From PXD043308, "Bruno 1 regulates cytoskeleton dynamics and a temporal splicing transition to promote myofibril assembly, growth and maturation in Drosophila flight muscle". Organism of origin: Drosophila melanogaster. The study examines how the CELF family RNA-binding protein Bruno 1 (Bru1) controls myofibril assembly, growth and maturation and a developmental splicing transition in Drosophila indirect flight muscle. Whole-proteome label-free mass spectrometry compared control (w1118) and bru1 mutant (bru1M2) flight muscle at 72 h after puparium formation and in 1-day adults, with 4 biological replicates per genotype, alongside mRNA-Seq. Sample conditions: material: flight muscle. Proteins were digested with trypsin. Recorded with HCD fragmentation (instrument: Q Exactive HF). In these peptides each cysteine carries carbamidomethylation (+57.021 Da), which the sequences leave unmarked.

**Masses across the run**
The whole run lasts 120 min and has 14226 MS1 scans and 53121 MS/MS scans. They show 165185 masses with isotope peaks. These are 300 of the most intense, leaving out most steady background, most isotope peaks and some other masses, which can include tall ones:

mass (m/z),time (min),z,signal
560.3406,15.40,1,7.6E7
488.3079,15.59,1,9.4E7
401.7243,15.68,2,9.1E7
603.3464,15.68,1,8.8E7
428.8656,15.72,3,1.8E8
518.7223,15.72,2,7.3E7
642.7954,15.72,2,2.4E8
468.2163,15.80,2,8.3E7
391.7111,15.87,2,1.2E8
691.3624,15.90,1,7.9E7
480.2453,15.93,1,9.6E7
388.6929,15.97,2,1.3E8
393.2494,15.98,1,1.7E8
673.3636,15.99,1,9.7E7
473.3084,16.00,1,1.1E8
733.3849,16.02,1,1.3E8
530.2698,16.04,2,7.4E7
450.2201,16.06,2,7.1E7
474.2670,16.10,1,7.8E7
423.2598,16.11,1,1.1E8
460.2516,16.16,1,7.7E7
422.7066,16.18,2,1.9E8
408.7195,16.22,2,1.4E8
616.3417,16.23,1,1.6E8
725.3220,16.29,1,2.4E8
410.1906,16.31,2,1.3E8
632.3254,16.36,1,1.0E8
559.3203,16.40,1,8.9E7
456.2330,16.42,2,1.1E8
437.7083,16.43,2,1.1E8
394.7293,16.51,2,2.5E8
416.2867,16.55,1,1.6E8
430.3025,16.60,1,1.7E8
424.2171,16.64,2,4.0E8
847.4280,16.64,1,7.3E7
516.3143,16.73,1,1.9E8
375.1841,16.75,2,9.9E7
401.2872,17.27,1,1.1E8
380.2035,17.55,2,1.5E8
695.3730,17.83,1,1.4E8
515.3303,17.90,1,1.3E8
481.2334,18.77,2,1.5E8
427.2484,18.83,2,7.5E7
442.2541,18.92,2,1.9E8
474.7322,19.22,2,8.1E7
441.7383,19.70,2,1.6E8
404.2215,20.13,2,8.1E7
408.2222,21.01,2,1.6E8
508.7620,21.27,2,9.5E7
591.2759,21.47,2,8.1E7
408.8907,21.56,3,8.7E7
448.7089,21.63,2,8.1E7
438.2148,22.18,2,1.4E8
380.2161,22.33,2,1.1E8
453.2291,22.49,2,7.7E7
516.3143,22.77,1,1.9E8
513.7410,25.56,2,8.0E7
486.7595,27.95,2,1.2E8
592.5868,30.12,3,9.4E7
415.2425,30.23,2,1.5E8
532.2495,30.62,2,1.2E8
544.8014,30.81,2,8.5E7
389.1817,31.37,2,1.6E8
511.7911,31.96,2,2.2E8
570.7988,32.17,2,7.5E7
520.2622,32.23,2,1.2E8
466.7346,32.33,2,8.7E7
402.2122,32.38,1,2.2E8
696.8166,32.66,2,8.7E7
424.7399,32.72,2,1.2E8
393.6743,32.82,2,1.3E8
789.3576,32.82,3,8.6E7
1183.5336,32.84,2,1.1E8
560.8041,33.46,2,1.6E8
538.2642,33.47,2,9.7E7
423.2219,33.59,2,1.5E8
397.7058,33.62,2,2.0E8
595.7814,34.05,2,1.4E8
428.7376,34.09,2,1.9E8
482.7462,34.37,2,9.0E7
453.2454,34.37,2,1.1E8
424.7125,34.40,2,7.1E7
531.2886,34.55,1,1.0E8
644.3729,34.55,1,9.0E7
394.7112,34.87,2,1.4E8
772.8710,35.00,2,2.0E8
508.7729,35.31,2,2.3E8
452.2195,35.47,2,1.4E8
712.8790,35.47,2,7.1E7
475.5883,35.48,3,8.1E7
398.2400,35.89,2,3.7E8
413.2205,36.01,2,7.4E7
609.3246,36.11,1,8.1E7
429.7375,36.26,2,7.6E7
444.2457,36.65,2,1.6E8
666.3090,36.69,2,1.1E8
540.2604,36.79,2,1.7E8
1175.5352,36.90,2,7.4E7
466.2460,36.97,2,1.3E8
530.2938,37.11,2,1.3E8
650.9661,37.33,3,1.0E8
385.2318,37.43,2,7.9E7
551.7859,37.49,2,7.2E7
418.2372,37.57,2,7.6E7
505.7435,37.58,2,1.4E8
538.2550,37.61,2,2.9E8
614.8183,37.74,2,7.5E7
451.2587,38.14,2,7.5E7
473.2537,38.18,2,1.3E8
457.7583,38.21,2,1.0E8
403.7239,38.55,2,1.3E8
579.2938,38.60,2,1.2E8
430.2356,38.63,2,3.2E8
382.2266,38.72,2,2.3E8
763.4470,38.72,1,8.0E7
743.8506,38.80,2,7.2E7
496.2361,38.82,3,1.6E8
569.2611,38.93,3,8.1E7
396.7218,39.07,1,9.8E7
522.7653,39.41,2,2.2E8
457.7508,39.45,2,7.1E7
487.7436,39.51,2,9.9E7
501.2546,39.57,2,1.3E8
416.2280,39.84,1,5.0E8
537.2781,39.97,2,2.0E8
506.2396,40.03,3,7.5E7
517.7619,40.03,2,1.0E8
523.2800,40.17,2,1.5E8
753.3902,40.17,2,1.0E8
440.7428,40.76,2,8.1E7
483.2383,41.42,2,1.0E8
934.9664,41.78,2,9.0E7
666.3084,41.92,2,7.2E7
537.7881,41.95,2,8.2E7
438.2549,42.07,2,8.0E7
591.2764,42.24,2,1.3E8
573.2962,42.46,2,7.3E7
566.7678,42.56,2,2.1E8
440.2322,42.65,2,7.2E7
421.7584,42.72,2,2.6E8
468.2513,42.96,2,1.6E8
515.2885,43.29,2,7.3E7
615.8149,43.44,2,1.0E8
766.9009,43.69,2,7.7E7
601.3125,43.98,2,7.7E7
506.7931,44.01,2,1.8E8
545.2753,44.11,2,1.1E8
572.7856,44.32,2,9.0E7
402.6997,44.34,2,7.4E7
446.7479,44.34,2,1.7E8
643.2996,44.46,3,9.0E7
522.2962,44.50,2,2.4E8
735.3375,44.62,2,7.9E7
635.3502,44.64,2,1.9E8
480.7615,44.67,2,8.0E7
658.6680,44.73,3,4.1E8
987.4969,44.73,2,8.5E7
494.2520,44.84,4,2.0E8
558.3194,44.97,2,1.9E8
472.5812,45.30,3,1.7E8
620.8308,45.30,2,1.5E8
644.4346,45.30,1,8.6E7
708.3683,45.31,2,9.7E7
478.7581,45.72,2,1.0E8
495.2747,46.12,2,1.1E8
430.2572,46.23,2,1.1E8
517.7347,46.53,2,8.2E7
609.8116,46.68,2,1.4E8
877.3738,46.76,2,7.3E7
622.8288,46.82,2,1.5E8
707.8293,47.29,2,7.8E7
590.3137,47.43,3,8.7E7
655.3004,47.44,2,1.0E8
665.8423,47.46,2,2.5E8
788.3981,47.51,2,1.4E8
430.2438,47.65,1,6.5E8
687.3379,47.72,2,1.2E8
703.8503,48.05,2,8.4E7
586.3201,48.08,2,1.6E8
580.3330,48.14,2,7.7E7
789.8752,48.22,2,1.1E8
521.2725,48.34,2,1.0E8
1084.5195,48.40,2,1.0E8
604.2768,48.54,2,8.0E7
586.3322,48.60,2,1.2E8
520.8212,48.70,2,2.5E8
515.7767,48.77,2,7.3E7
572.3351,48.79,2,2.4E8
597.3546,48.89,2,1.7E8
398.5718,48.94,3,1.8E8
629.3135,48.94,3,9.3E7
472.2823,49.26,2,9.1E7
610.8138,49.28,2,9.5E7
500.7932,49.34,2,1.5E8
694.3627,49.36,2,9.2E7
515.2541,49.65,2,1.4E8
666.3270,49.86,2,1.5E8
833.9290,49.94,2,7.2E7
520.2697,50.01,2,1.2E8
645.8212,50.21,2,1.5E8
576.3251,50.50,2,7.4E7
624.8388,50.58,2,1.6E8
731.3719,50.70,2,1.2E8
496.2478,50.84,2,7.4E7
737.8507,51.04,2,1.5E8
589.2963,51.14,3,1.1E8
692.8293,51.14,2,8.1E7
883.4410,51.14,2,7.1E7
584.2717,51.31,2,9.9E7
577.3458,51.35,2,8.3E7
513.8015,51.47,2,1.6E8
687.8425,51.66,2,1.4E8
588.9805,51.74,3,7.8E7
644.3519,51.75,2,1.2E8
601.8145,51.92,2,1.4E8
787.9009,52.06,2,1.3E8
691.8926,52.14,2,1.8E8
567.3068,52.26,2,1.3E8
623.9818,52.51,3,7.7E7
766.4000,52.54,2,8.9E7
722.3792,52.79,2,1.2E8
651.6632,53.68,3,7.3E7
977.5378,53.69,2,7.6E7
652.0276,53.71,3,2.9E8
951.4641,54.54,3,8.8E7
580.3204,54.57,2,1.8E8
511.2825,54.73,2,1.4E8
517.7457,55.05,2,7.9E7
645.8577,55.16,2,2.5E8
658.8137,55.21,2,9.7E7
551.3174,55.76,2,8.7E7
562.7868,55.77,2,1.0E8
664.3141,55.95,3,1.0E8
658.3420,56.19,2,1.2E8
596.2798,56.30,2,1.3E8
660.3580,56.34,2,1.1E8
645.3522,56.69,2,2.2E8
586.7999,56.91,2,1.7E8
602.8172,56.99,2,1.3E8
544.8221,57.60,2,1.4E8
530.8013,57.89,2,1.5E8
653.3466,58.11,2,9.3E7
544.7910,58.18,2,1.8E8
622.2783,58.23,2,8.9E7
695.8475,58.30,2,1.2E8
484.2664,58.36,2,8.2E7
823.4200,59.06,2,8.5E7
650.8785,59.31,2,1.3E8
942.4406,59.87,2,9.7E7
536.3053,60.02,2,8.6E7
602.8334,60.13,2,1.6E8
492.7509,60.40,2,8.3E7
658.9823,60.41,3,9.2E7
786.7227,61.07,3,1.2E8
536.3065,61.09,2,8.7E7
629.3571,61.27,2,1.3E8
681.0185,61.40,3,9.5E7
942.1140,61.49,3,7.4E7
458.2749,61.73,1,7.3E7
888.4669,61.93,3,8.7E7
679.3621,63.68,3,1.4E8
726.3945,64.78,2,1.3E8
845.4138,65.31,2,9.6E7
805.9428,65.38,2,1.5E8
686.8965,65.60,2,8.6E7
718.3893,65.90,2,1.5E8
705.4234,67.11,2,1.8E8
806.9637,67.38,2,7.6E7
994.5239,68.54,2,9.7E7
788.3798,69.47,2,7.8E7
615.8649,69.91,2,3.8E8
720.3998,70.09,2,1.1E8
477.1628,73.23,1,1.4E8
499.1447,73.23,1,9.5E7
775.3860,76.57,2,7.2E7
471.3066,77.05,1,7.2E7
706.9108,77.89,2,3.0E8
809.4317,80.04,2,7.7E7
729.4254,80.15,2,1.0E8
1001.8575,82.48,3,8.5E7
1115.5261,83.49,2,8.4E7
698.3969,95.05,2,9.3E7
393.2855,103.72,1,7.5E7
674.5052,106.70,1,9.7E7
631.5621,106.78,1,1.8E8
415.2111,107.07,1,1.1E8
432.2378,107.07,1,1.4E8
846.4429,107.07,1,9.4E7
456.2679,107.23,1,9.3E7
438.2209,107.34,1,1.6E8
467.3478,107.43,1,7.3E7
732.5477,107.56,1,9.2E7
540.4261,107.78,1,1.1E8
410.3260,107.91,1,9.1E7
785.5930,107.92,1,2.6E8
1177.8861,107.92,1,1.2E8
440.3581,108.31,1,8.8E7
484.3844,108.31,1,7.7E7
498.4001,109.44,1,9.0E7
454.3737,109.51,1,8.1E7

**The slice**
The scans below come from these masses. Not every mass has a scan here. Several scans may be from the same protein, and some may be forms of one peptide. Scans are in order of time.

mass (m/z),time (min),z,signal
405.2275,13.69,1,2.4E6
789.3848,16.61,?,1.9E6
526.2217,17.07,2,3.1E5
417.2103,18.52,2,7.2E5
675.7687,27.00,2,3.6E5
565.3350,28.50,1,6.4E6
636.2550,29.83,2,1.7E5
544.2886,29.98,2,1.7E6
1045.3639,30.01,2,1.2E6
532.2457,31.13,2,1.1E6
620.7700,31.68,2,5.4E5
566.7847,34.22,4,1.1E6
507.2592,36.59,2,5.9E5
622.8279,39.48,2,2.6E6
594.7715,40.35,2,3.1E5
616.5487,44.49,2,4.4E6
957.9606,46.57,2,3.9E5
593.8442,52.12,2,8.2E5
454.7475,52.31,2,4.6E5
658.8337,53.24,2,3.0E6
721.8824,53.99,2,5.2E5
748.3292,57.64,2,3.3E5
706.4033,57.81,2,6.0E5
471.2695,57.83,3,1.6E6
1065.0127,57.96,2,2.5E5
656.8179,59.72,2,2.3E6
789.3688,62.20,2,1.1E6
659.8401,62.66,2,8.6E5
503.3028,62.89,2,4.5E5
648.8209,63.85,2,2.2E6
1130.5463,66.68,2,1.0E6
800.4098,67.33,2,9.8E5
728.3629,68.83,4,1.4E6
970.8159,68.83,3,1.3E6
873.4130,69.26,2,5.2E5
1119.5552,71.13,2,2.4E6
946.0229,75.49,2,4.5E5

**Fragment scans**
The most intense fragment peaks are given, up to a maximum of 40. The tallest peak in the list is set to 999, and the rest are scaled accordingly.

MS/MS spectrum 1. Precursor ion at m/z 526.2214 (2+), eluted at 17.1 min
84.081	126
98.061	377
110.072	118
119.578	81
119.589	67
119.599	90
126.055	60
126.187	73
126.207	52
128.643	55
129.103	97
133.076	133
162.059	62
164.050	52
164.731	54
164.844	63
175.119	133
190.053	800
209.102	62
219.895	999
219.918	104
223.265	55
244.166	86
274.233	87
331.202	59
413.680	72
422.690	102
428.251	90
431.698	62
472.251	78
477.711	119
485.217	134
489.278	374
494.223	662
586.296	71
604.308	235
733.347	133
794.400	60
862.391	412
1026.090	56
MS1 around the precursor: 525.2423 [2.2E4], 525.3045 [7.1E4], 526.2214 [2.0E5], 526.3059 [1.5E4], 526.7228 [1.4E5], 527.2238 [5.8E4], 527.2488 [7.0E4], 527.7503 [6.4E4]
Assignments: 489.278 (y4), 604.308 (y5), 733.347 (y6), 862.391 (y7), 431.698 (y7^2+), 190.053 (b1), 129.103 (y1-18), 472.251 (y4-17), 586.296 (y5-18), 422.690 (y7-18^2+), 162.059 (a1), 494.223 (p-64^2+), 84.081 (K-17 immonium)
Proposed sequence: (ac)-M(ox)EEDERGK
Assignment confidence: 0.99
Alternative assignments: none close
Protein: Heterogeneous nuclear ribonucleoprotein 27C (Hrb27C, P48809)

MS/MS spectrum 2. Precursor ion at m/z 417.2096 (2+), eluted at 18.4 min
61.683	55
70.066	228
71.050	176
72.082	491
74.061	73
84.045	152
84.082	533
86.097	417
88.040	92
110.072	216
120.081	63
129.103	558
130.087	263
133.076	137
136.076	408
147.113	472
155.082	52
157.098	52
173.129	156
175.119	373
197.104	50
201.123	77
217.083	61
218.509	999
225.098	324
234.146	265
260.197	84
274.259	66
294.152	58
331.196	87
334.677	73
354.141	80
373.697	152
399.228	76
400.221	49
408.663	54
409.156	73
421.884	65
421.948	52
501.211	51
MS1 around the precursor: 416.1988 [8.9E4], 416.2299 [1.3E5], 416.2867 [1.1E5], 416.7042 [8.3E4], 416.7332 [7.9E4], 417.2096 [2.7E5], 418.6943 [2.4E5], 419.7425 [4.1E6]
Assignments: 147.113 (y1), 234.146 (y2), 373.697 (y6^2+), 225.098 (b2), 354.141 (b3), 501.211 (b4), 129.103 (y1-18), 130.087 (y1-17), 197.104 (a2), 72.082 (V immonium), 84.045 (E-18 immonium), 84.082 (K-17 immonium), 110.072 (H immonium), 120.081 (F immonium)
Proposed sequence: SHEFVSK
Assignment confidence: 0.99
Alternative assignments: none close
Protein: Signal recognition particle subunit SRP72 (Srp72, Q5BHY9)

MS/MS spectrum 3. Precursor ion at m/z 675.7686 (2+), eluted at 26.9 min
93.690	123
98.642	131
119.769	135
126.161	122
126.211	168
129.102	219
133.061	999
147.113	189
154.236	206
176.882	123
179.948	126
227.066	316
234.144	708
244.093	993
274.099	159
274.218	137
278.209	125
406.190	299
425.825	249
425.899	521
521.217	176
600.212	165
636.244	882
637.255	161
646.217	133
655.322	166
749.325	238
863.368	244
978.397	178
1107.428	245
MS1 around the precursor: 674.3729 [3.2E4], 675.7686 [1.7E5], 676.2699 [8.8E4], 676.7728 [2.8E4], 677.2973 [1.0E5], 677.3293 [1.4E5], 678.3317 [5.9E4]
Assignments: 147.113 (y1), 234.144 (y2), 406.190 (y4), 521.217 (y5), 636.244 (y6), 749.325 (y7), 863.368 (y8), 978.397 (y9), 1107.428 (y10), 244.093 (b2), 129.102 (y1-18), 227.066 (b2-17)
Proposed sequence: DQEDNIDDGDSK
Assignment confidence: 0.99
Alternative assignments: none close
Protein: Golgi phosphoprotein 3 homolog sauron (sau, Q9VQ93)

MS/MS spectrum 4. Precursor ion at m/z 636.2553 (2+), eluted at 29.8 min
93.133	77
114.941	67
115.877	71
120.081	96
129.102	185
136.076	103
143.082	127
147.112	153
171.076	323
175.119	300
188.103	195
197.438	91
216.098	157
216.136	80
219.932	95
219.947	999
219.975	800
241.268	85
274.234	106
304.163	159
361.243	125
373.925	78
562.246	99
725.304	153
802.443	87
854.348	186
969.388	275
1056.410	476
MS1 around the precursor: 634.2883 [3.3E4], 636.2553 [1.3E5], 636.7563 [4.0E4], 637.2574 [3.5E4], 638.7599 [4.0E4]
Assignments: 175.119 (y1), 304.163 (y2), 562.246 (y4), 725.304 (y5), 854.348 (y6), 969.388 (y7), 1056.410 (y8), 216.098 (b2), 188.103 (a2), 136.076 (Y immonium)
Proposed sequence: NTSDEYEEER
Assignment confidence: 0.99
Alternative assignments: none close
Protein: Signal recognition particle subunit SRP72 (Srp72, Q5BHY9)

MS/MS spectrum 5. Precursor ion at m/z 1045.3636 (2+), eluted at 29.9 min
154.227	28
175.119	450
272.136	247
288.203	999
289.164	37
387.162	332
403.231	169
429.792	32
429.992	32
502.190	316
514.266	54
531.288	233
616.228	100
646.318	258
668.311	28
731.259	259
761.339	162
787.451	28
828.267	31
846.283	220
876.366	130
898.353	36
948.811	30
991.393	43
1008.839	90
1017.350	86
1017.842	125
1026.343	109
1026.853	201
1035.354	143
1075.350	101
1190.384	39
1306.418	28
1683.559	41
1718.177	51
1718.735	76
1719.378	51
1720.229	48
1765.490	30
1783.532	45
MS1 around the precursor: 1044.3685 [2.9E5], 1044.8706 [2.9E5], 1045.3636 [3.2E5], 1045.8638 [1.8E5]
Assignments: -
Proposed sequence: no confident match

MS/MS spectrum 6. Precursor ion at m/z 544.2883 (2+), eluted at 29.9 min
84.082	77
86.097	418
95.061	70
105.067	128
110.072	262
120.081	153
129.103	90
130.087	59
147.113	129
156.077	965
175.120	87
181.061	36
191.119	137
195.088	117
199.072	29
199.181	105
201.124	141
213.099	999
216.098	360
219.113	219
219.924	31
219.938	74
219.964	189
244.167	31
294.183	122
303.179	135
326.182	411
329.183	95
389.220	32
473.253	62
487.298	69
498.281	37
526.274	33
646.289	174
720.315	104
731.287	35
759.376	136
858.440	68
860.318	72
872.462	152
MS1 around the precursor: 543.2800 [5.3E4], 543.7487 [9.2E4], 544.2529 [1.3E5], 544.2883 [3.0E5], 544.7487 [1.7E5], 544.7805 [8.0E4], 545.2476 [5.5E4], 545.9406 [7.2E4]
Assignments: -
Proposed sequence: no confident match

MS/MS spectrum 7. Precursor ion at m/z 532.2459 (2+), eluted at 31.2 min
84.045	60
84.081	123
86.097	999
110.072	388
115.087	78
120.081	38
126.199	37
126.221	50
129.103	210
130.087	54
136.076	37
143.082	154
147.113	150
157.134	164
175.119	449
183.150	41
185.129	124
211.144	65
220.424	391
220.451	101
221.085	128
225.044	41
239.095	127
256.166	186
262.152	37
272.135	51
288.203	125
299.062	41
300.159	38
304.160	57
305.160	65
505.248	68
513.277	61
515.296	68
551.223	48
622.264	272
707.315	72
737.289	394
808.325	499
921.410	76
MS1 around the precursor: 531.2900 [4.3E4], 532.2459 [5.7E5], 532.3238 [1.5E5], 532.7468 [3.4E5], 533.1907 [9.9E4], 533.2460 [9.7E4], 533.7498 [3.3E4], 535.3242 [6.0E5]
Assignments: 175.119 (y1), 262.152 (y2), 551.223 (y4), 622.264 (y5), 737.289 (y6), 808.325 (y7), 921.410 (y8), 143.082 (b2), 256.166 (b3), 115.087 (a2), 157.134 (internal-AL-28), 185.129 (internal-AL), 84.045 (E-18 immonium), 86.097 (L/I immonium)
Proposed sequence: AALADACESR
Assignment confidence: 0.99
Alternative assignments: none close
Protein: Signal recognition particle subunit SRP72 (Srp72, Q5BHY9)

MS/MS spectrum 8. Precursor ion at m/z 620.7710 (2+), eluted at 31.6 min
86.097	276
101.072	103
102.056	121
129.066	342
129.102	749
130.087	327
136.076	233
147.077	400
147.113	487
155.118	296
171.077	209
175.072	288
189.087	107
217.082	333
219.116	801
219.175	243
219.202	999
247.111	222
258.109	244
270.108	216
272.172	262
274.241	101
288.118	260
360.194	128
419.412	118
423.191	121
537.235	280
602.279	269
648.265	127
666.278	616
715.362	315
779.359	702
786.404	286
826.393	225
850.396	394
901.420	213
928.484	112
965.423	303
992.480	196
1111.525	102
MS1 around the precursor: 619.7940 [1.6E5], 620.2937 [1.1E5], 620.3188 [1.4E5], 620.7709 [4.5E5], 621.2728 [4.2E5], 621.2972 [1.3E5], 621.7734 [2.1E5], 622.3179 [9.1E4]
Assignments: 147.113 (y1), 423.191 (y3), 537.235 (y4), 666.278 (y5), 779.359 (y6), 850.396 (y7), 965.423 (y8), 175.072 (b2), 129.102 (y1-18), 130.087 (y1-17), 602.279 (y5-64), 648.265 (y5-18), 715.362 (y6-64), 786.404 (y7-64), 258.109 (b3-18), 147.077 (a2), 270.108 (internal-TDA-18), 288.118 (internal-TDA), 86.097 (L/I immonium), 102.056 (E immonium)
Proposed sequence: SSTDALENM(ox)EK
Assignment confidence: 0.99
Alternative assignments: none close
Protein: Probable prefoldin subunit 6 (Pfdn6, Q9VW56)

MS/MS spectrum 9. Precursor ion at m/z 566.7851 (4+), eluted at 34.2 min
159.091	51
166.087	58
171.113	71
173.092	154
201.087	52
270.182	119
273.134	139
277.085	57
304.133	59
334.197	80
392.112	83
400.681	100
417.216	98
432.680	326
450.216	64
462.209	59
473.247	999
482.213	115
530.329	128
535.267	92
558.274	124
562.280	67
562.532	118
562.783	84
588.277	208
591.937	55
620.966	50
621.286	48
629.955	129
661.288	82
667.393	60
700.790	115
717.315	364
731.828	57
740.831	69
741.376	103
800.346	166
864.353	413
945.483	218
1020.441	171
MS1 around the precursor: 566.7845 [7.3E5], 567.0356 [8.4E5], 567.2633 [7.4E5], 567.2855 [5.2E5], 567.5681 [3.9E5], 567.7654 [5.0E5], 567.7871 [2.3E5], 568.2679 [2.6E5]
Assignments: 530.329 (y5), 667.393 (y6), 334.197 (y6^2+), 201.087 (b2), 462.209 (b5-18), 740.831 (b14-18^2+), 173.092 (a2), 562.280 (p-18^4+), 562.532 (p-17^4+), 562.783 (p-17^4+ isotope)
Proposed sequence: EAAAHAIEHTHNSEVHGNLVK
Assignment confidence: 0.60
Alternative assignments: none close
Protein: RE71384p (Rox8, Q8SZP5), if the peptide is right
Probably co-isolated: LGVM(ox)EDPSNR (2+), giving 171.113 (b2), 270.182 (b3), 417.216 (b4), 473.247 (y4), 588.277 (y5), 661.288 (b6), 717.315 (y6), 864.353 (y7), 1020.441 (y9)

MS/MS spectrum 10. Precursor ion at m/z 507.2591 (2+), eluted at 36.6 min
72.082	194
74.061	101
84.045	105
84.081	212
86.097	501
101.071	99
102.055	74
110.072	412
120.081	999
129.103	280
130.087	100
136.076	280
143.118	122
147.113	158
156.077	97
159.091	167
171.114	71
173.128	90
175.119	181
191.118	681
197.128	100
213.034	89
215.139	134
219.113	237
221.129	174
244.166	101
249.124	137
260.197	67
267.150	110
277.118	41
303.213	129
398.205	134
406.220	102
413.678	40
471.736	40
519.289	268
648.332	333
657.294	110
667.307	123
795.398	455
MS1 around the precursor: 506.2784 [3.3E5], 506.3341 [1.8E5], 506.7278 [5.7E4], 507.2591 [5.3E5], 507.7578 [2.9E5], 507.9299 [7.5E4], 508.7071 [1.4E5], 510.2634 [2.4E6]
Assignments: 147.113 (y1), 303.213 (y2), 519.289 (y4), 648.332 (y5), 795.398 (y6), 398.205 (y6^2+), 471.736 (y7^2+), 219.113 (b2), 129.103 (y1-18), 130.087 (y1-17), 191.118 (a2), 249.124 (internal-FE-28), 277.118 (internal-FE), 74.061 (T immonium), 84.045 (E-18 immonium), 84.081 (K-17 immonium), 102.055 (E immonium), 120.081 (F immonium)
Proposed sequence: AFFETDRK
Assignment confidence: 0.99
Alternative assignments: none close
Protein: Eukaryotic translation release factor 3, isoform A (eRF3, Q9VK85)

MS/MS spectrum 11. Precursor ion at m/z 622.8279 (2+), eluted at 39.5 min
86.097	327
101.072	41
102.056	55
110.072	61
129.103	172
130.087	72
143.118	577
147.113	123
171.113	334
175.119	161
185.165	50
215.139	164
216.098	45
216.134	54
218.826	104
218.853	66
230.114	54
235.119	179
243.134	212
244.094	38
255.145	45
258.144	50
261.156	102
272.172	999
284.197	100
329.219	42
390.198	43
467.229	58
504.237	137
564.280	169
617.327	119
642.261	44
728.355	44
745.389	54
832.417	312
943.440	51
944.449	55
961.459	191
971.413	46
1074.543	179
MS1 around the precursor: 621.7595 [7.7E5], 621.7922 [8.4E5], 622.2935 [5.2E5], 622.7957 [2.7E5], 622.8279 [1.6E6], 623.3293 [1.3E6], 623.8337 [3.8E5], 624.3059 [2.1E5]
Assignments: 147.113 (y1), 261.156 (y2), 390.198 (y3), 504.237 (y4), 617.327 (y5), 745.389 (y6), 832.417 (y7), 961.459 (y8), 1074.543 (y9), 171.113 (b2), 284.197 (b3), 129.103 (y1-18), 130.087 (y1-17), 728.355 (y6-17), 943.440 (y8-18), 143.118 (a2), 215.139 (internal-LE-28), 216.098 (internal-SQ), 243.134 (internal-LE), 244.094 (internal-NE), 86.097 (L/I immonium), 101.072 (Q immonium), 102.056 (E immonium), 944.449 (y8-18 isotope)
Proposed sequence: AVLESQLNENK
Assignment confidence: 0.99
Alternative assignments: none close
Protein: Probable prefoldin subunit 6 (Pfdn6, Q9VW56)

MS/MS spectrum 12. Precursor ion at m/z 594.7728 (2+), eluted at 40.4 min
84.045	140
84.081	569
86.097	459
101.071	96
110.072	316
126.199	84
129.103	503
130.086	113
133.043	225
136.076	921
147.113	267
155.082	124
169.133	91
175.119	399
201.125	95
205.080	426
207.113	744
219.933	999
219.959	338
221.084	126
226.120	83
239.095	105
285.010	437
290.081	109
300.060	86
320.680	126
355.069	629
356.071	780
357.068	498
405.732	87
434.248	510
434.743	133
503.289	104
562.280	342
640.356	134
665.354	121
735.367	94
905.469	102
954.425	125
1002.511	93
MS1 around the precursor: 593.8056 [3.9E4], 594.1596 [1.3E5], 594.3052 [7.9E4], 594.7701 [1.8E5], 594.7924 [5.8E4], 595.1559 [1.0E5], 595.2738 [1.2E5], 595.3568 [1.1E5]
Assignments: 147.113 (y1), 665.354 (y5), 954.425 (y7), 129.103 (y1-18), 130.086 (y1-17), 207.113 (a2), 84.045 (E-18 immonium), 84.081 (K-17 immonium), 86.097 (L/I immonium), 101.071 (Q immonium), 133.043 (C(cam) immonium), 136.076 (Y immonium)
Proposed sequence: AYCEYQLNK
Assignment confidence: 0.60
Alternative assignments: none close
Protein: Signal recognition particle subunit SRP72 (Srp72, Q5BHY9), if the peptide is right

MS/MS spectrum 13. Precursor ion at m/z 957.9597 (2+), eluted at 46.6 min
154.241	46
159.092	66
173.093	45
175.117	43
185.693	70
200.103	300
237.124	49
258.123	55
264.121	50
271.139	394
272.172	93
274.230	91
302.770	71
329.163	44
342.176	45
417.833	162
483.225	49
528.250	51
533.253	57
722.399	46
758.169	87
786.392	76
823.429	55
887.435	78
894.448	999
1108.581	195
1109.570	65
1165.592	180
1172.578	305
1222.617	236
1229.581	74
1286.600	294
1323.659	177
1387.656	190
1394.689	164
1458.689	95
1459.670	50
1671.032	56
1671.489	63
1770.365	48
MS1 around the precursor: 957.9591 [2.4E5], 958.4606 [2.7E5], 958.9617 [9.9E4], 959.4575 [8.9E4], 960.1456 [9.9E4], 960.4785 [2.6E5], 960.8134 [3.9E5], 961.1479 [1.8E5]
Assignments: 175.117 (y1), 272.172 (y2), 533.253 (y5), 786.392 (y8), 887.435 (y9), 1172.578 (y12), 1229.581 (y13), 1286.600 (y14), 1387.656 (y15), 1458.689 (y16), 200.103 (b2), 271.139 (b3), 528.250 (b5), 1165.592 (y13-64), 1222.617 (y14-64), 1323.659 (y15-64), 1394.689 (y16-64), 159.092 (W immonium)
Proposed sequence: AQAWATGGPSTTGPVGGM(ox)PR
Assignment confidence: 0.99
Alternative assignments: none close
Protein: Heterogeneous nuclear ribonucleoprotein 27C (Hrb27C, P48809)

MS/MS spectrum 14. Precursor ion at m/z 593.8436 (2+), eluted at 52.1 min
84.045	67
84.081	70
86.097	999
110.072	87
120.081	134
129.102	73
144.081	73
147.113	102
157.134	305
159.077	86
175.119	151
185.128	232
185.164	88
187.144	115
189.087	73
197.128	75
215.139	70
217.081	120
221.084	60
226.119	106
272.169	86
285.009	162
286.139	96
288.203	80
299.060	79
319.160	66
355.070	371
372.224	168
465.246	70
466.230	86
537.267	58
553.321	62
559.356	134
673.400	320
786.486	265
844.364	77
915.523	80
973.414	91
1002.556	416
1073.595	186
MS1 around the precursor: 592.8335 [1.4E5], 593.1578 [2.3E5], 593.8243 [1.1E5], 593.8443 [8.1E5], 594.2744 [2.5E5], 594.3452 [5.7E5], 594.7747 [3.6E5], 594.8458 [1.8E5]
Assignments: 175.119 (y1), 288.203 (y2), 559.356 (y5), 673.400 (y6), 786.486 (y7), 915.523 (y8), 1002.556 (y9), 1073.595 (y10), 185.128 (b2), 157.134 (a2), 159.077 (internal-AS), 189.087 (internal-SE-28), 217.081 (internal-SE), 84.045 (E-18 immonium), 86.097 (L/I immonium)
Proposed sequence: IASELNSAILR
Assignment confidence: 0.99
Alternative assignments: none close
Protein: Houki (Hou, Q9VWS1)
Probably co-isolated: LTECFAFGDK (2+), giving 147.113 (y1), 215.139 (b2), 319.160 (y3), 466.230 (y4), 537.267 (y5), 844.364 (y7), 973.414 (y8)

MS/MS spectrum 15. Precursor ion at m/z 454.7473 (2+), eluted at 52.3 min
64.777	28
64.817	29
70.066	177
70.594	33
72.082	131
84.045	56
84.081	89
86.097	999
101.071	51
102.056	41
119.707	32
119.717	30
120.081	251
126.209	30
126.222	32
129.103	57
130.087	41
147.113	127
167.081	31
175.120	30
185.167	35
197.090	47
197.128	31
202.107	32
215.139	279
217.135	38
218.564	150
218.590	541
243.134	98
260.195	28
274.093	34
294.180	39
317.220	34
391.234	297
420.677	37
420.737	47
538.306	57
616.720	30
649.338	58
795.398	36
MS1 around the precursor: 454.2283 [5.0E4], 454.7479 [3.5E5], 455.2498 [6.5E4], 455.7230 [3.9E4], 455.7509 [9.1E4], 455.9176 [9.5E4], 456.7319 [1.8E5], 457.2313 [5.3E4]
Assignments: 147.113 (y1), 294.180 (y2), 391.234 (y3), 538.306 (y4), 795.398 (y6), 243.134 (b2), 129.103 (y1-18), 130.087 (y1-17), 649.338 (y5-17), 215.139 (a2), 70.066 (P immonium), 84.045 (E-18 immonium), 84.081 (K-17 immonium), 86.097 (L/I immonium), 101.071 (Q immonium), 102.056 (E immonium), 120.081 (F immonium)
Proposed sequence: LEQFPFK
Assignment confidence: 0.99
Alternative assignments: none close
Protein: Houki (Hou, Q9VWS1)

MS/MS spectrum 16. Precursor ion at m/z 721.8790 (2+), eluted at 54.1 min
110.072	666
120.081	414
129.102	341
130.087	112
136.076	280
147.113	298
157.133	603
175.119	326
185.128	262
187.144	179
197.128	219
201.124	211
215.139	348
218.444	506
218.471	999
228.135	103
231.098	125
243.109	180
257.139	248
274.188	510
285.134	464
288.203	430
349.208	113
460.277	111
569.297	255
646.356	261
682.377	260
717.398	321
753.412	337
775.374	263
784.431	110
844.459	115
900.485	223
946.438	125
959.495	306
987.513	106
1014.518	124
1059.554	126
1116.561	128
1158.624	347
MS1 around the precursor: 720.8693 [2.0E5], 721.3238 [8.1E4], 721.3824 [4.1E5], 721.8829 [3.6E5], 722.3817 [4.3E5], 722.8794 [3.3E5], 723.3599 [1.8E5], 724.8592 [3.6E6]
Assignments: 175.119 (y1), 274.188 (y2), 784.431 (y7), 1059.554 (y9), 1158.624 (y10), 285.134 (b2), 257.139 (a2), 110.072 (H immonium), 120.081 (F immonium)
Proposed sequence: HFVQFGPIQDVR
Assignment confidence: 0.90
Alternative assignments: none close
Protein: RE71384p (Rox8, Q8SZP5)
Probably co-isolated: LTTNNFALGYTTK (2+), giving 147.113 (y1), 215.139 (b2), 349.208 (y3), 682.377 (y6), 753.412 (y7), 900.485 (y8), 1014.518 (y9)

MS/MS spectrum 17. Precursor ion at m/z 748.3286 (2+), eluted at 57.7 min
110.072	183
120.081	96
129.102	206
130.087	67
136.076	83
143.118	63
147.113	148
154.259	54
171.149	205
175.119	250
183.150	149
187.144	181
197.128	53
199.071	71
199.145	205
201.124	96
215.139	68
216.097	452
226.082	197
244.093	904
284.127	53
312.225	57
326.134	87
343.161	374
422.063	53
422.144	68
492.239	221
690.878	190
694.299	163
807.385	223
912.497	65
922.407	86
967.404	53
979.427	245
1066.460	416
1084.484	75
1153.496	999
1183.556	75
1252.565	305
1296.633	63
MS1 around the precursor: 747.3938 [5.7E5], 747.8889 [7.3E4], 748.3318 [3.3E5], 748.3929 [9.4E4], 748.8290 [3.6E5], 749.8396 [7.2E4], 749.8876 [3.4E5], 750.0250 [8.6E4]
Assignments: 175.119 (y1), 492.239 (y3), 694.299 (y5), 807.385 (y6), 922.407 (y7), 979.427 (y8), 1066.460 (y9), 1153.496 (y10), 1252.565 (y11), 244.093 (b2), 343.161 (b3), 226.082 (b2-18), 326.134 (b3-17), 216.097 (a2), 201.124 (internal-LS)
Proposed sequence: NEVSSGDLSDMWR
Assignment confidence: 0.99
Alternative assignments: none close
Protein: Signal recognition particle subunit SRP72 (Srp72, Q5BHY9)

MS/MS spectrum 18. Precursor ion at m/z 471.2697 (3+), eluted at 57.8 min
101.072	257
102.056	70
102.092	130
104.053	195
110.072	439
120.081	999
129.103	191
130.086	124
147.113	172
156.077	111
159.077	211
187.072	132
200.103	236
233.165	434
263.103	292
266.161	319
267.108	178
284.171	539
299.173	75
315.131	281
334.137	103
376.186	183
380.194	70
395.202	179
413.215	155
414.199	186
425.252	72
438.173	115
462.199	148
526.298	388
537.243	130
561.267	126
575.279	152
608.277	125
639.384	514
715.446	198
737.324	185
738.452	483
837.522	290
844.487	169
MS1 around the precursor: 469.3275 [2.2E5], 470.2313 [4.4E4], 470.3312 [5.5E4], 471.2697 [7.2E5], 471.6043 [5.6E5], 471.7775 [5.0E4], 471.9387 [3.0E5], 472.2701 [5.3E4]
Assignments: 147.113 (y1), 284.171 (y2), 413.215 (y3), 526.298 (y4), 639.384 (y5), 738.452 (y6), 837.522 (y7), 376.186 (b3), 575.279 (b5), 129.103 (y1-18), 130.086 (y1-17), 266.161 (y2-18), 395.202 (y3-18), 233.165 (a2), 159.077 (internal-DA-28), 187.072 (internal-DA), 200.103 (internal-AQ), 263.103 (internal-FD), 267.108 (internal-EH), 299.173 (internal-AQV), 315.131 (internal-DAQ), 380.194 (internal-LEH), 414.199 (internal-DAQV), 462.199 (internal-FDAQ), 101.072 (Q immonium), 102.056 (E immonium), 110.072 (H immonium), 120.081 (F immonium)
Proposed sequence: IFDAQVVILEHK
Assignment confidence: 0.99
Alternative assignments: none close
Protein: Eukaryotic translation release factor 3, isoform A (eRF3, Q9VK85)

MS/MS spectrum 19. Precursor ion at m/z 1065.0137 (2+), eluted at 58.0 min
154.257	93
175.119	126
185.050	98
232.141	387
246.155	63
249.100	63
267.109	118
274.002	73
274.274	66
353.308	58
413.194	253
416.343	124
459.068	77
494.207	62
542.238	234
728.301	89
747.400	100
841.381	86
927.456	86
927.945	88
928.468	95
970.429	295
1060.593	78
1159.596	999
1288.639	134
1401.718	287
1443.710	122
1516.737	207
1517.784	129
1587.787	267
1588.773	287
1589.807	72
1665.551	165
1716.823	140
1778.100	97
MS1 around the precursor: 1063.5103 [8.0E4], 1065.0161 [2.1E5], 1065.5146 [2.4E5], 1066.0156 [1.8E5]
Assignments: 175.119 (y1), 232.141 (y2), 747.400 (y7), 1159.596 (y11), 1288.639 (y12), 1401.718 (y13), 1516.737 (y14), 1587.787 (y15), 1716.823 (y16), 927.456 (y17^2+), 413.194 (b3), 542.238 (b4), 728.301 (b6), 841.381 (b7), 970.429 (b8), 249.100 (internal-HE-18), 267.109 (internal-HE)
Proposed sequence: FQHEADLEPSVELSSLDGR
Assignment confidence: 0.99
Alternative assignments: none close
Protein: Houki (Hou, Q9VWS1)

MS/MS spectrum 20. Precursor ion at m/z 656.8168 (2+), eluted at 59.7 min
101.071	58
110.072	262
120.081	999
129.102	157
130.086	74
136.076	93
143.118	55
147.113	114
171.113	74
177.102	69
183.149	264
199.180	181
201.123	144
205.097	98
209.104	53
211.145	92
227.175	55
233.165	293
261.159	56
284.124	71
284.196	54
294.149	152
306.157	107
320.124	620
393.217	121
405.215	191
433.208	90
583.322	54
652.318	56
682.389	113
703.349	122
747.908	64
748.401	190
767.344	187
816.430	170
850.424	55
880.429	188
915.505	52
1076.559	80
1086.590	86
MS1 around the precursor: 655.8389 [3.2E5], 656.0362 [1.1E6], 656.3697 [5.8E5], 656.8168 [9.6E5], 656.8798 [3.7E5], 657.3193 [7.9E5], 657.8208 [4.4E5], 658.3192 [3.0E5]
Assignments: 147.113 (y1), 294.149 (y2), 393.217 (y3), 652.318 (y5), 767.344 (y6), 880.429 (y7), 205.097 (b2), 320.124 (b3), 433.208 (b4), 129.102 (y1-18), 130.086 (y1-17), 703.349 (y6-64), 816.430 (y7-64), 177.102 (a2), 405.215 (a4), 199.180 (internal-II-28), 227.175 (internal-II), 120.081 (F immonium)
Proposed sequence: FGDIIDCVVM(ox)K
Assignment confidence: 0.99
Alternative assignments: none close
Protein: Heterogeneous nuclear ribonucleoprotein 27C (Hrb27C, P48809)

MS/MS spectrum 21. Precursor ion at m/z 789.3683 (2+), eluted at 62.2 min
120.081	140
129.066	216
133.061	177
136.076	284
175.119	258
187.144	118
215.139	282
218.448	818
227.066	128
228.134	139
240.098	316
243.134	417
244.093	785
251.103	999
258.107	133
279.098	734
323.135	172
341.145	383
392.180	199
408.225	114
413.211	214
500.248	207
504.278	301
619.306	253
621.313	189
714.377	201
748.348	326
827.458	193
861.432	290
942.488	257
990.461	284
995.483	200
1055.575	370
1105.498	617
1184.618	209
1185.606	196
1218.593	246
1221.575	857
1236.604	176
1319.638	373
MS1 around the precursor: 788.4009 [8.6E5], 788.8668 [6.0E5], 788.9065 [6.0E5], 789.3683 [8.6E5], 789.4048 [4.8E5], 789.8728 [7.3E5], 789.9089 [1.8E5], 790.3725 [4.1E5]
Assignments: 175.119 (y1), 621.313 (y4), 995.483 (y7), 1221.575 (y9), 244.093 (b2), 227.066 (b2-17), 136.076 (Y immonium)
Proposed sequence: DQIPETLCPWYR
Assignment confidence: 0.90
Alternative assignments: none close
Protein: Eukaryotic translation release factor 3, isoform A (eRF3, Q9VK85)
Probably co-isolated: DYLELDLTLSHEK (2+), giving 279.098 (b2), 392.180 (b3), 500.248 (y4), 714.377 (y6), 942.488 (y8), 1055.575 (y9), 1184.618 (y10)

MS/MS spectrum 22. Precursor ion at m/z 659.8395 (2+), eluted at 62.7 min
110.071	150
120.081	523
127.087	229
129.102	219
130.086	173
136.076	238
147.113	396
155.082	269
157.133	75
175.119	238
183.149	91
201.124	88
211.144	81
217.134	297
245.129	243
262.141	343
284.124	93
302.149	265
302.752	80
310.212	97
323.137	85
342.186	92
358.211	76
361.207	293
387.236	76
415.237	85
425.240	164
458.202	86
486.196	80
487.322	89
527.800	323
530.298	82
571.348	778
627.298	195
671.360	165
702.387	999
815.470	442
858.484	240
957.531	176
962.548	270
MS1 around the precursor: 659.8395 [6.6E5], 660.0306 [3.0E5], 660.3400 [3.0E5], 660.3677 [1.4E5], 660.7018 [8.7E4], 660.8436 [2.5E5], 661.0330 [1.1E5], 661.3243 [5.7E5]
Assignments: 147.113 (y1), 262.141 (y2), 361.207 (y3), 571.348 (y5), 702.387 (y6), 815.470 (y7), 962.548 (y8), 530.298 (y9^2+), 129.102 (y1-18), 130.086 (y1-17), 486.196 (b5-18), 127.087 (internal-GP-28), 155.082 (internal-GP), 183.149 (internal-PI-28), 211.144 (internal-PI), 217.134 (internal-PF-28), 245.129 (internal-PF), 302.149 (internal-GPF), 310.212 (internal-PIV), 342.186 (internal-IMP), 358.211 (internal-PFI), 415.237 (internal-GPFI), 425.240 (internal-PIVD), 120.081 (F immonium)
Proposed sequence: SDGPFIMPIVDK
Assignment confidence: 0.99
Alternative assignments: none close
Protein: Eukaryotic translation release factor 3, isoform A (eRF3, Q9VK85)

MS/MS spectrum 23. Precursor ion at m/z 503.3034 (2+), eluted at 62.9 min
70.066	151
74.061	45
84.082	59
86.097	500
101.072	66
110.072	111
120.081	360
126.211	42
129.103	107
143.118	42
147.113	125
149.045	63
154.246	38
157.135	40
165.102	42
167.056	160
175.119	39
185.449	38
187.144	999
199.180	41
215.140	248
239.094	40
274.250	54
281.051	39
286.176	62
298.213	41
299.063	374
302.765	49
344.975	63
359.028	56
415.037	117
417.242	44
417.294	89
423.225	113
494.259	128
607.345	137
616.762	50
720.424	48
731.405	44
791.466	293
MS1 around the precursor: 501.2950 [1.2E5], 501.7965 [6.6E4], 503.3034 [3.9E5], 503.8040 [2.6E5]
Assignments: 147.113 (y1), 423.225 (y3), 494.259 (y4), 607.345 (y5), 720.424 (y6), 791.466 (y7), 215.140 (b2), 286.176 (b3), 129.103 (y1-18), 74.061 (a1), 187.144 (a2), 298.213 (internal-LAL), 84.082 (K-17 immonium), 86.097 (L/I immonium), 120.081 (F immonium)
Proposed sequence: TLALLAFEK
Assignment confidence: 0.99
Alternative assignments: none close
Protein: Houki (Hou, Q9VWS1)

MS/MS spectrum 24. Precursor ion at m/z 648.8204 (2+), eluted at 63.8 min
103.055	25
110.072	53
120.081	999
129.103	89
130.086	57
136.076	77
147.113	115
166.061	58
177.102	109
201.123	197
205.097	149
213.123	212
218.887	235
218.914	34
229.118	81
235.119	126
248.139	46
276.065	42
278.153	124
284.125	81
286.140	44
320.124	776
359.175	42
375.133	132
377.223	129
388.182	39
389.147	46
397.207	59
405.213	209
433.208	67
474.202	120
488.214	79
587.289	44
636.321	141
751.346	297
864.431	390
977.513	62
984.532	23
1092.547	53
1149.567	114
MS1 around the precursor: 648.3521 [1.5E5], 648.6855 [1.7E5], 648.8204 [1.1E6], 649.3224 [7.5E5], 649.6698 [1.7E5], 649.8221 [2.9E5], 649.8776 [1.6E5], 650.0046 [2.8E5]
Compared with scan 20, this peptide measures about 15.99 Da lighter. Recurring here: that scan's b2, b3, b4 and y1. Moved by the same mass: that scan's y2 to 278.153, y3 to 377.223, y5 to 636.321, y6 to 751.346, y7 to 864.431.
Assignments: 147.113 (y1), 278.153 (y2), 377.223 (y3), 636.321 (y5), 751.346 (y6), 864.431 (y7), 977.513 (y8), 1092.547 (y9), 1149.567 (y10), 205.097 (b2), 320.124 (b3), 433.208 (b4), 129.103 (y1-18), 130.086 (y1-17), 177.102 (a2), 405.213 (a4), 201.123 (internal-DI-28), 229.118 (internal-DI), 276.065 (internal-DC), 286.140 (internal-GDI), 359.175 (internal-CVV), 375.133 (internal-DCV), 389.147 (internal-IDC), 474.202 (internal-DCVV), 488.214 (internal-IDCV), 120.081 (F immonium)
Proposed sequence: FGDIIDCVVMK
Assignment confidence: 0.99
Alternative assignments: none close
Protein: Heterogeneous nuclear ribonucleoprotein 27C (Hrb27C, P48809)

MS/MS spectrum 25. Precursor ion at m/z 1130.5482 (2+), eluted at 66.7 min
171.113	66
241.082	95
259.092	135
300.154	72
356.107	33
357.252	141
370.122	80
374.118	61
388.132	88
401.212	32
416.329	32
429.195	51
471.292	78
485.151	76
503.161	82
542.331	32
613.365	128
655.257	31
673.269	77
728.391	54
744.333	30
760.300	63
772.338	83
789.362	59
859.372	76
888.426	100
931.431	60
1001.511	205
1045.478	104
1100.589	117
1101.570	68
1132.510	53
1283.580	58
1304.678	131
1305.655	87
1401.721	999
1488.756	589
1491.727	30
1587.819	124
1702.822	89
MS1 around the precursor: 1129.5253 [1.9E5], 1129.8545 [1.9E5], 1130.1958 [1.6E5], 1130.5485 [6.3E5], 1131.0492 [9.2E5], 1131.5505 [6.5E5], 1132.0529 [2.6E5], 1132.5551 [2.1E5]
Assignments: 357.252 (y3), 471.292 (y4), 542.331 (y5), 613.365 (y6), 728.391 (y7), 888.426 (y8), 1001.511 (y9), 1100.589 (y10), 1304.678 (y12), 1401.721 (y13), 1488.756 (y14), 1587.819 (y15), 1702.822 (y16), 1045.478 (y19^2+), 171.113 (b2), 300.154 (b3), 429.195 (b4), 673.269 (b6), 772.338 (b7), 859.372 (b8), 655.257 (b6-18), 241.082 (internal-EE-18), 259.092 (internal-EE), 356.107 (internal-EED-18), 374.118 (internal-EED), 503.161 (internal-EEED)
Proposed sequence: GIEEEDVSPGFVLCDAANPIK
Assignment confidence: 0.99
Alternative assignments: none close
Protein: Eukaryotic translation release factor 3, isoform A (eRF3, Q9VK85)

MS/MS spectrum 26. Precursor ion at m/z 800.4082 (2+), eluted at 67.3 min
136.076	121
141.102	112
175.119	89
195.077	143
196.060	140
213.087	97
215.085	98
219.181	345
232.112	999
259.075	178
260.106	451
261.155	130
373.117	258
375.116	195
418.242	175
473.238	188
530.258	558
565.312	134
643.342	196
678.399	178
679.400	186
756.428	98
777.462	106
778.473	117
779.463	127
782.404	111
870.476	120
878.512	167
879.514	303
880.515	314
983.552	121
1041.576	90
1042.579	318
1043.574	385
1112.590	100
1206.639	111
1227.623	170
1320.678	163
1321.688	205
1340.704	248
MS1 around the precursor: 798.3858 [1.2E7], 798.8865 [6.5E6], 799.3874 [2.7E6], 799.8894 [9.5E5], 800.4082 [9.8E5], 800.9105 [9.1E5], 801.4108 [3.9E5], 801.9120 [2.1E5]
Assignments: 261.155 (y2), 473.238 (y4), 530.258 (y5), 643.342 (y6), 756.428 (y7), 870.476 (y8), 983.552 (y9), 1112.590 (y10), 1227.623 (y11), 1340.704 (y12), 260.106 (b2), 232.112 (a2), 213.087 (internal-PD)
Proposed sequence: CVLDELNLLGPDNK
Assignment confidence: 0.99
Alternative assignments: none close
Protein: Probable prefoldin subunit 6 (Pfdn6, Q9VW56)

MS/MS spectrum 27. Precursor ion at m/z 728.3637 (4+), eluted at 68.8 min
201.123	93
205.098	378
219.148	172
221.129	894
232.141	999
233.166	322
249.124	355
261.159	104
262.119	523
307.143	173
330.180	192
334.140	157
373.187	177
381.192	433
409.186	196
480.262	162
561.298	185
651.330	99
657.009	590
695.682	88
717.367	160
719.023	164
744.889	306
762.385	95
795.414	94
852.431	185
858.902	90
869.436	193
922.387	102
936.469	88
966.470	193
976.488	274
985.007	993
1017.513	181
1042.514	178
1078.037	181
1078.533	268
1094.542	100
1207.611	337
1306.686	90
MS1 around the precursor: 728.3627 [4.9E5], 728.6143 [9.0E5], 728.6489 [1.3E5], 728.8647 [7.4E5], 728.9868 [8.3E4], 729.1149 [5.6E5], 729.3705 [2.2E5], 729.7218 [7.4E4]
Assignments: 232.141 (y2), 561.298 (y5), 795.414 (y7), 852.431 (y8), 966.470 (y9), 1094.542 (y10), 1207.611 (y11), 1306.686 (y12), 936.469 (y17^2+), 985.007 (y18^2+), 657.009 (y18^3+), 1042.514 (y19^2+), 1078.037 (y20^2+), 719.023 (y20^3+), 205.098 (b2), 262.119 (b3), 409.186 (b4), 976.488 (y18-17^2+), 381.192 (a4), 201.123 (internal-VT), 221.129 (internal-TF-28), 249.124 (internal-TF), 334.140 (internal-FAD), 1078.533 (y20^2+ isotope)
Proposed sequence: GFGFVTFADPTNVNHVLQNGPHTLDGR
Assignment confidence: 0.99
Alternative assignments: none close
Protein: Heterogeneous nuclear ribonucleoprotein 27C (Hrb27C, P48809)

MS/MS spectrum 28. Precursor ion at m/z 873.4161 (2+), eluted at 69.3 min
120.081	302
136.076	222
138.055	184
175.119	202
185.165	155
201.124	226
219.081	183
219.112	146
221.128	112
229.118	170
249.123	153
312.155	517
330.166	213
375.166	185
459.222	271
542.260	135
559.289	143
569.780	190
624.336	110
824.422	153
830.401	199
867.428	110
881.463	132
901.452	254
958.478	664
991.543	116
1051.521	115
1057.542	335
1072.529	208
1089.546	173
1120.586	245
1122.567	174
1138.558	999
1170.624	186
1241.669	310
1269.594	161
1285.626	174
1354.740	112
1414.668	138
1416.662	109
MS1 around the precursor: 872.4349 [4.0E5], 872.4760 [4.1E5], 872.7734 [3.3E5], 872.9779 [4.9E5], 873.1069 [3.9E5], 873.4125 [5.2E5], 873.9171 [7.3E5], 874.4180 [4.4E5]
Assignments: 624.336 (y6), 881.463 (y9), 1138.558 (y11), 569.780 (y11^2+), 1269.594 (y12), 1416.662 (y13), 229.118 (b2), 330.166 (b3), 312.155 (b3-18), 459.222 (b4-18), 201.124 (a2), 221.128 (internal-TF-28), 249.123 (internal-TF), 120.081 (F immonium), 136.076 (Y immonium)
Proposed sequence: DLTFMPCSGLSGYGLK
Assignment confidence: 0.90
Alternative assignments: none close
Protein: Eukaryotic translation release factor 3, isoform A (eRF3, Q9VK85)

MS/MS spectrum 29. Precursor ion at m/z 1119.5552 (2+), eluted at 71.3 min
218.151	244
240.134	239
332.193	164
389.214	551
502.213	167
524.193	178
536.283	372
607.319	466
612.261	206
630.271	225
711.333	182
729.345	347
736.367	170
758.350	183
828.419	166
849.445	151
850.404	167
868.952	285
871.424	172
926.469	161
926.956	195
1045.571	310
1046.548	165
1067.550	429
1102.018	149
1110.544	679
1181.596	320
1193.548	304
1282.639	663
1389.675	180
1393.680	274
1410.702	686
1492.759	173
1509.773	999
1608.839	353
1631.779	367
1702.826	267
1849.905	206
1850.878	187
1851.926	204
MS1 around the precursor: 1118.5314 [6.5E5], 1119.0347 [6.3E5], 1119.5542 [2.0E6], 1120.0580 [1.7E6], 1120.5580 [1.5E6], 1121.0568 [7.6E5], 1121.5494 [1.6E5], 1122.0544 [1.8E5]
Assignments: -
Proposed sequence: unknown

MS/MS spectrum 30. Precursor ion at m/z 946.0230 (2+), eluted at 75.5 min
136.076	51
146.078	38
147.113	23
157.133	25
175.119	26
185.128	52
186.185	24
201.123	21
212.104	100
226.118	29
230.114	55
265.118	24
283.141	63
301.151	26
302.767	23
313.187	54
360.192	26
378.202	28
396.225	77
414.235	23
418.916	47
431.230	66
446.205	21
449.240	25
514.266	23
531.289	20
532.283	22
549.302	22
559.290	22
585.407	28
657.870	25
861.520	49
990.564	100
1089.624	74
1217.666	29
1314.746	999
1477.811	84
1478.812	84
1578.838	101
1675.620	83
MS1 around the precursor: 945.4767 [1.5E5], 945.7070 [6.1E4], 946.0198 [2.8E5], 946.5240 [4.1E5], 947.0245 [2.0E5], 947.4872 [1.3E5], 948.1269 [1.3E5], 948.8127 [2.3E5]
Assignments: 175.119 (y1), 585.407 (y5), 861.520 (y7), 990.564 (y8), 1089.624 (y9), 1314.746 (y11), 657.870 (y11^2+), 1477.811 (y12), 1578.838 (y13), 185.128 (b2), 313.187 (b3), 414.235 (b4), 396.225 (b4-18), 559.290 (b5-18), 157.133 (a2), 212.104 (internal-QT-18), 226.118 (internal-PQ), 230.114 (internal-QT), 265.118 (internal-TY), 283.141 (internal-AQT-18), 301.151 (internal-AQT), 136.076 (Y immonium), 1478.812 (y12 isotope)
Proposed sequence: LAQTYPQVEFEALLIR
Assignment confidence: 0.99
Alternative assignments: none close
Protein: Signal recognition particle subunit SRP72 (Srp72, Q5BHY9)

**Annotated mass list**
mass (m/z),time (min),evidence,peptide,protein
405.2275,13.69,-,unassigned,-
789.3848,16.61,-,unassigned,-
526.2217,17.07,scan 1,(ac)-M(ox)EEDERGK,Hrb27C
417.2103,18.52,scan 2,SHEFVSK,Srp72
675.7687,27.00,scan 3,DQEDNIDDGDSK,sau
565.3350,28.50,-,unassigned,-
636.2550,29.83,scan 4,NTSDEYEEER,Srp72
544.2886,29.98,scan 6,unassigned,-
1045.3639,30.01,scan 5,unassigned,-
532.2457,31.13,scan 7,AALADACESR,Srp72
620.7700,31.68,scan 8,SSTDALENM(ox)EK,Pfdn6
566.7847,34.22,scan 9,EAAAHAIEHTHNSEVHGNLVK (uncertain),"Rox8, if the peptide is right"
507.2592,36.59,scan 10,AFFETDRK,eRF3
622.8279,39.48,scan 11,AVLESQLNENK,Pfdn6
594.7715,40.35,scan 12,AYCEYQLNK (uncertain),"Srp72, if the peptide is right"
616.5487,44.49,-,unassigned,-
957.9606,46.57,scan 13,AQAWATGGPSTTGPVGGM(ox)PR,Hrb27C
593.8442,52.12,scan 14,IASELNSAILR,Hou
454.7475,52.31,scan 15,LEQFPFK,Hou
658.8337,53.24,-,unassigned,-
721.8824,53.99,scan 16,HFVQFGPIQDVR,Rox8
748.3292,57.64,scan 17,NEVSSGDLSDMWR,Srp72
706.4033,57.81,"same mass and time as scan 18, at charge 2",IFDAQVVILEHK,eRF3
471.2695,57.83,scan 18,IFDAQVVILEHK,eRF3
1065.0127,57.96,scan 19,FQHEADLEPSVELSSLDGR,Hou
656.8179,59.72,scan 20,FGDIIDCVVM(ox)K,Hrb27C
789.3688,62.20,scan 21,DQIPETLCPWYR,eRF3
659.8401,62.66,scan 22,SDGPFIMPIVDK,eRF3
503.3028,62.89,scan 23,TLALLAFEK,Hou
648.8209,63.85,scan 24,FGDIIDCVVMK,Hrb27C
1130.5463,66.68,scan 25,GIEEEDVSPGFVLCDAANPIK,eRF3
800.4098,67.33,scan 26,CVLDELNLLGPDNK,Pfdn6
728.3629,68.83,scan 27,GFGFVTFADPTNVNHVLQNGPHTLDGR,Hrb27C
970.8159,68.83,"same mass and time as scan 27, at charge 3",GFGFVTFADPTNVNHVLQNGPHTLDGR,Hrb27C
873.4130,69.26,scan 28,DLTFMPCSGLSGYGLK,eRF3
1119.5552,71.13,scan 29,unassigned,-
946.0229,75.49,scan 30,LAQTYPQVEFEALLIR,Srp72

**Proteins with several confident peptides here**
- Scans 1, 13, 20, 24 and 27: 4 peptides of Heterogeneous nuclear ribonucleoprotein 27C (Hrb27C, P48809). These scans cover residues 1-8, 30-40, 49-75 and 339-358 of its 421 residues.
- Scans 2, 4, 7, 17 and 30: 5 peptides of Signal recognition particle subunit SRP72 (Srp72, Q5BHY9). These scans cover residues 137-146, 281-290, 323-338, 364-370 and 433-445 of its 650 residues. Scan 12 may belong here too.
- Scans 8, 11 and 26: 3 peptides of Probable prefoldin subunit 6 (Pfdn6, Q9VW56). These scans cover residues 34-58 and 92-102 of its 125 residues.
- Scans 10, 18, 21, 22, 25 and 28: 6 peptides of Eukaryotic translation release factor 3, isoform A (eRF3, Q9VK85). These scans cover residues 266-273, 376-403, 421-432, 491-511 and 515-526 of its 619 residues.
- Scans 14, 15, 19 and 23: 4 peptides of Houki (Hou, Q9VWS1). These scans cover residues 19-25, 49-67, 143-151 and 169-179 of its 225 residues.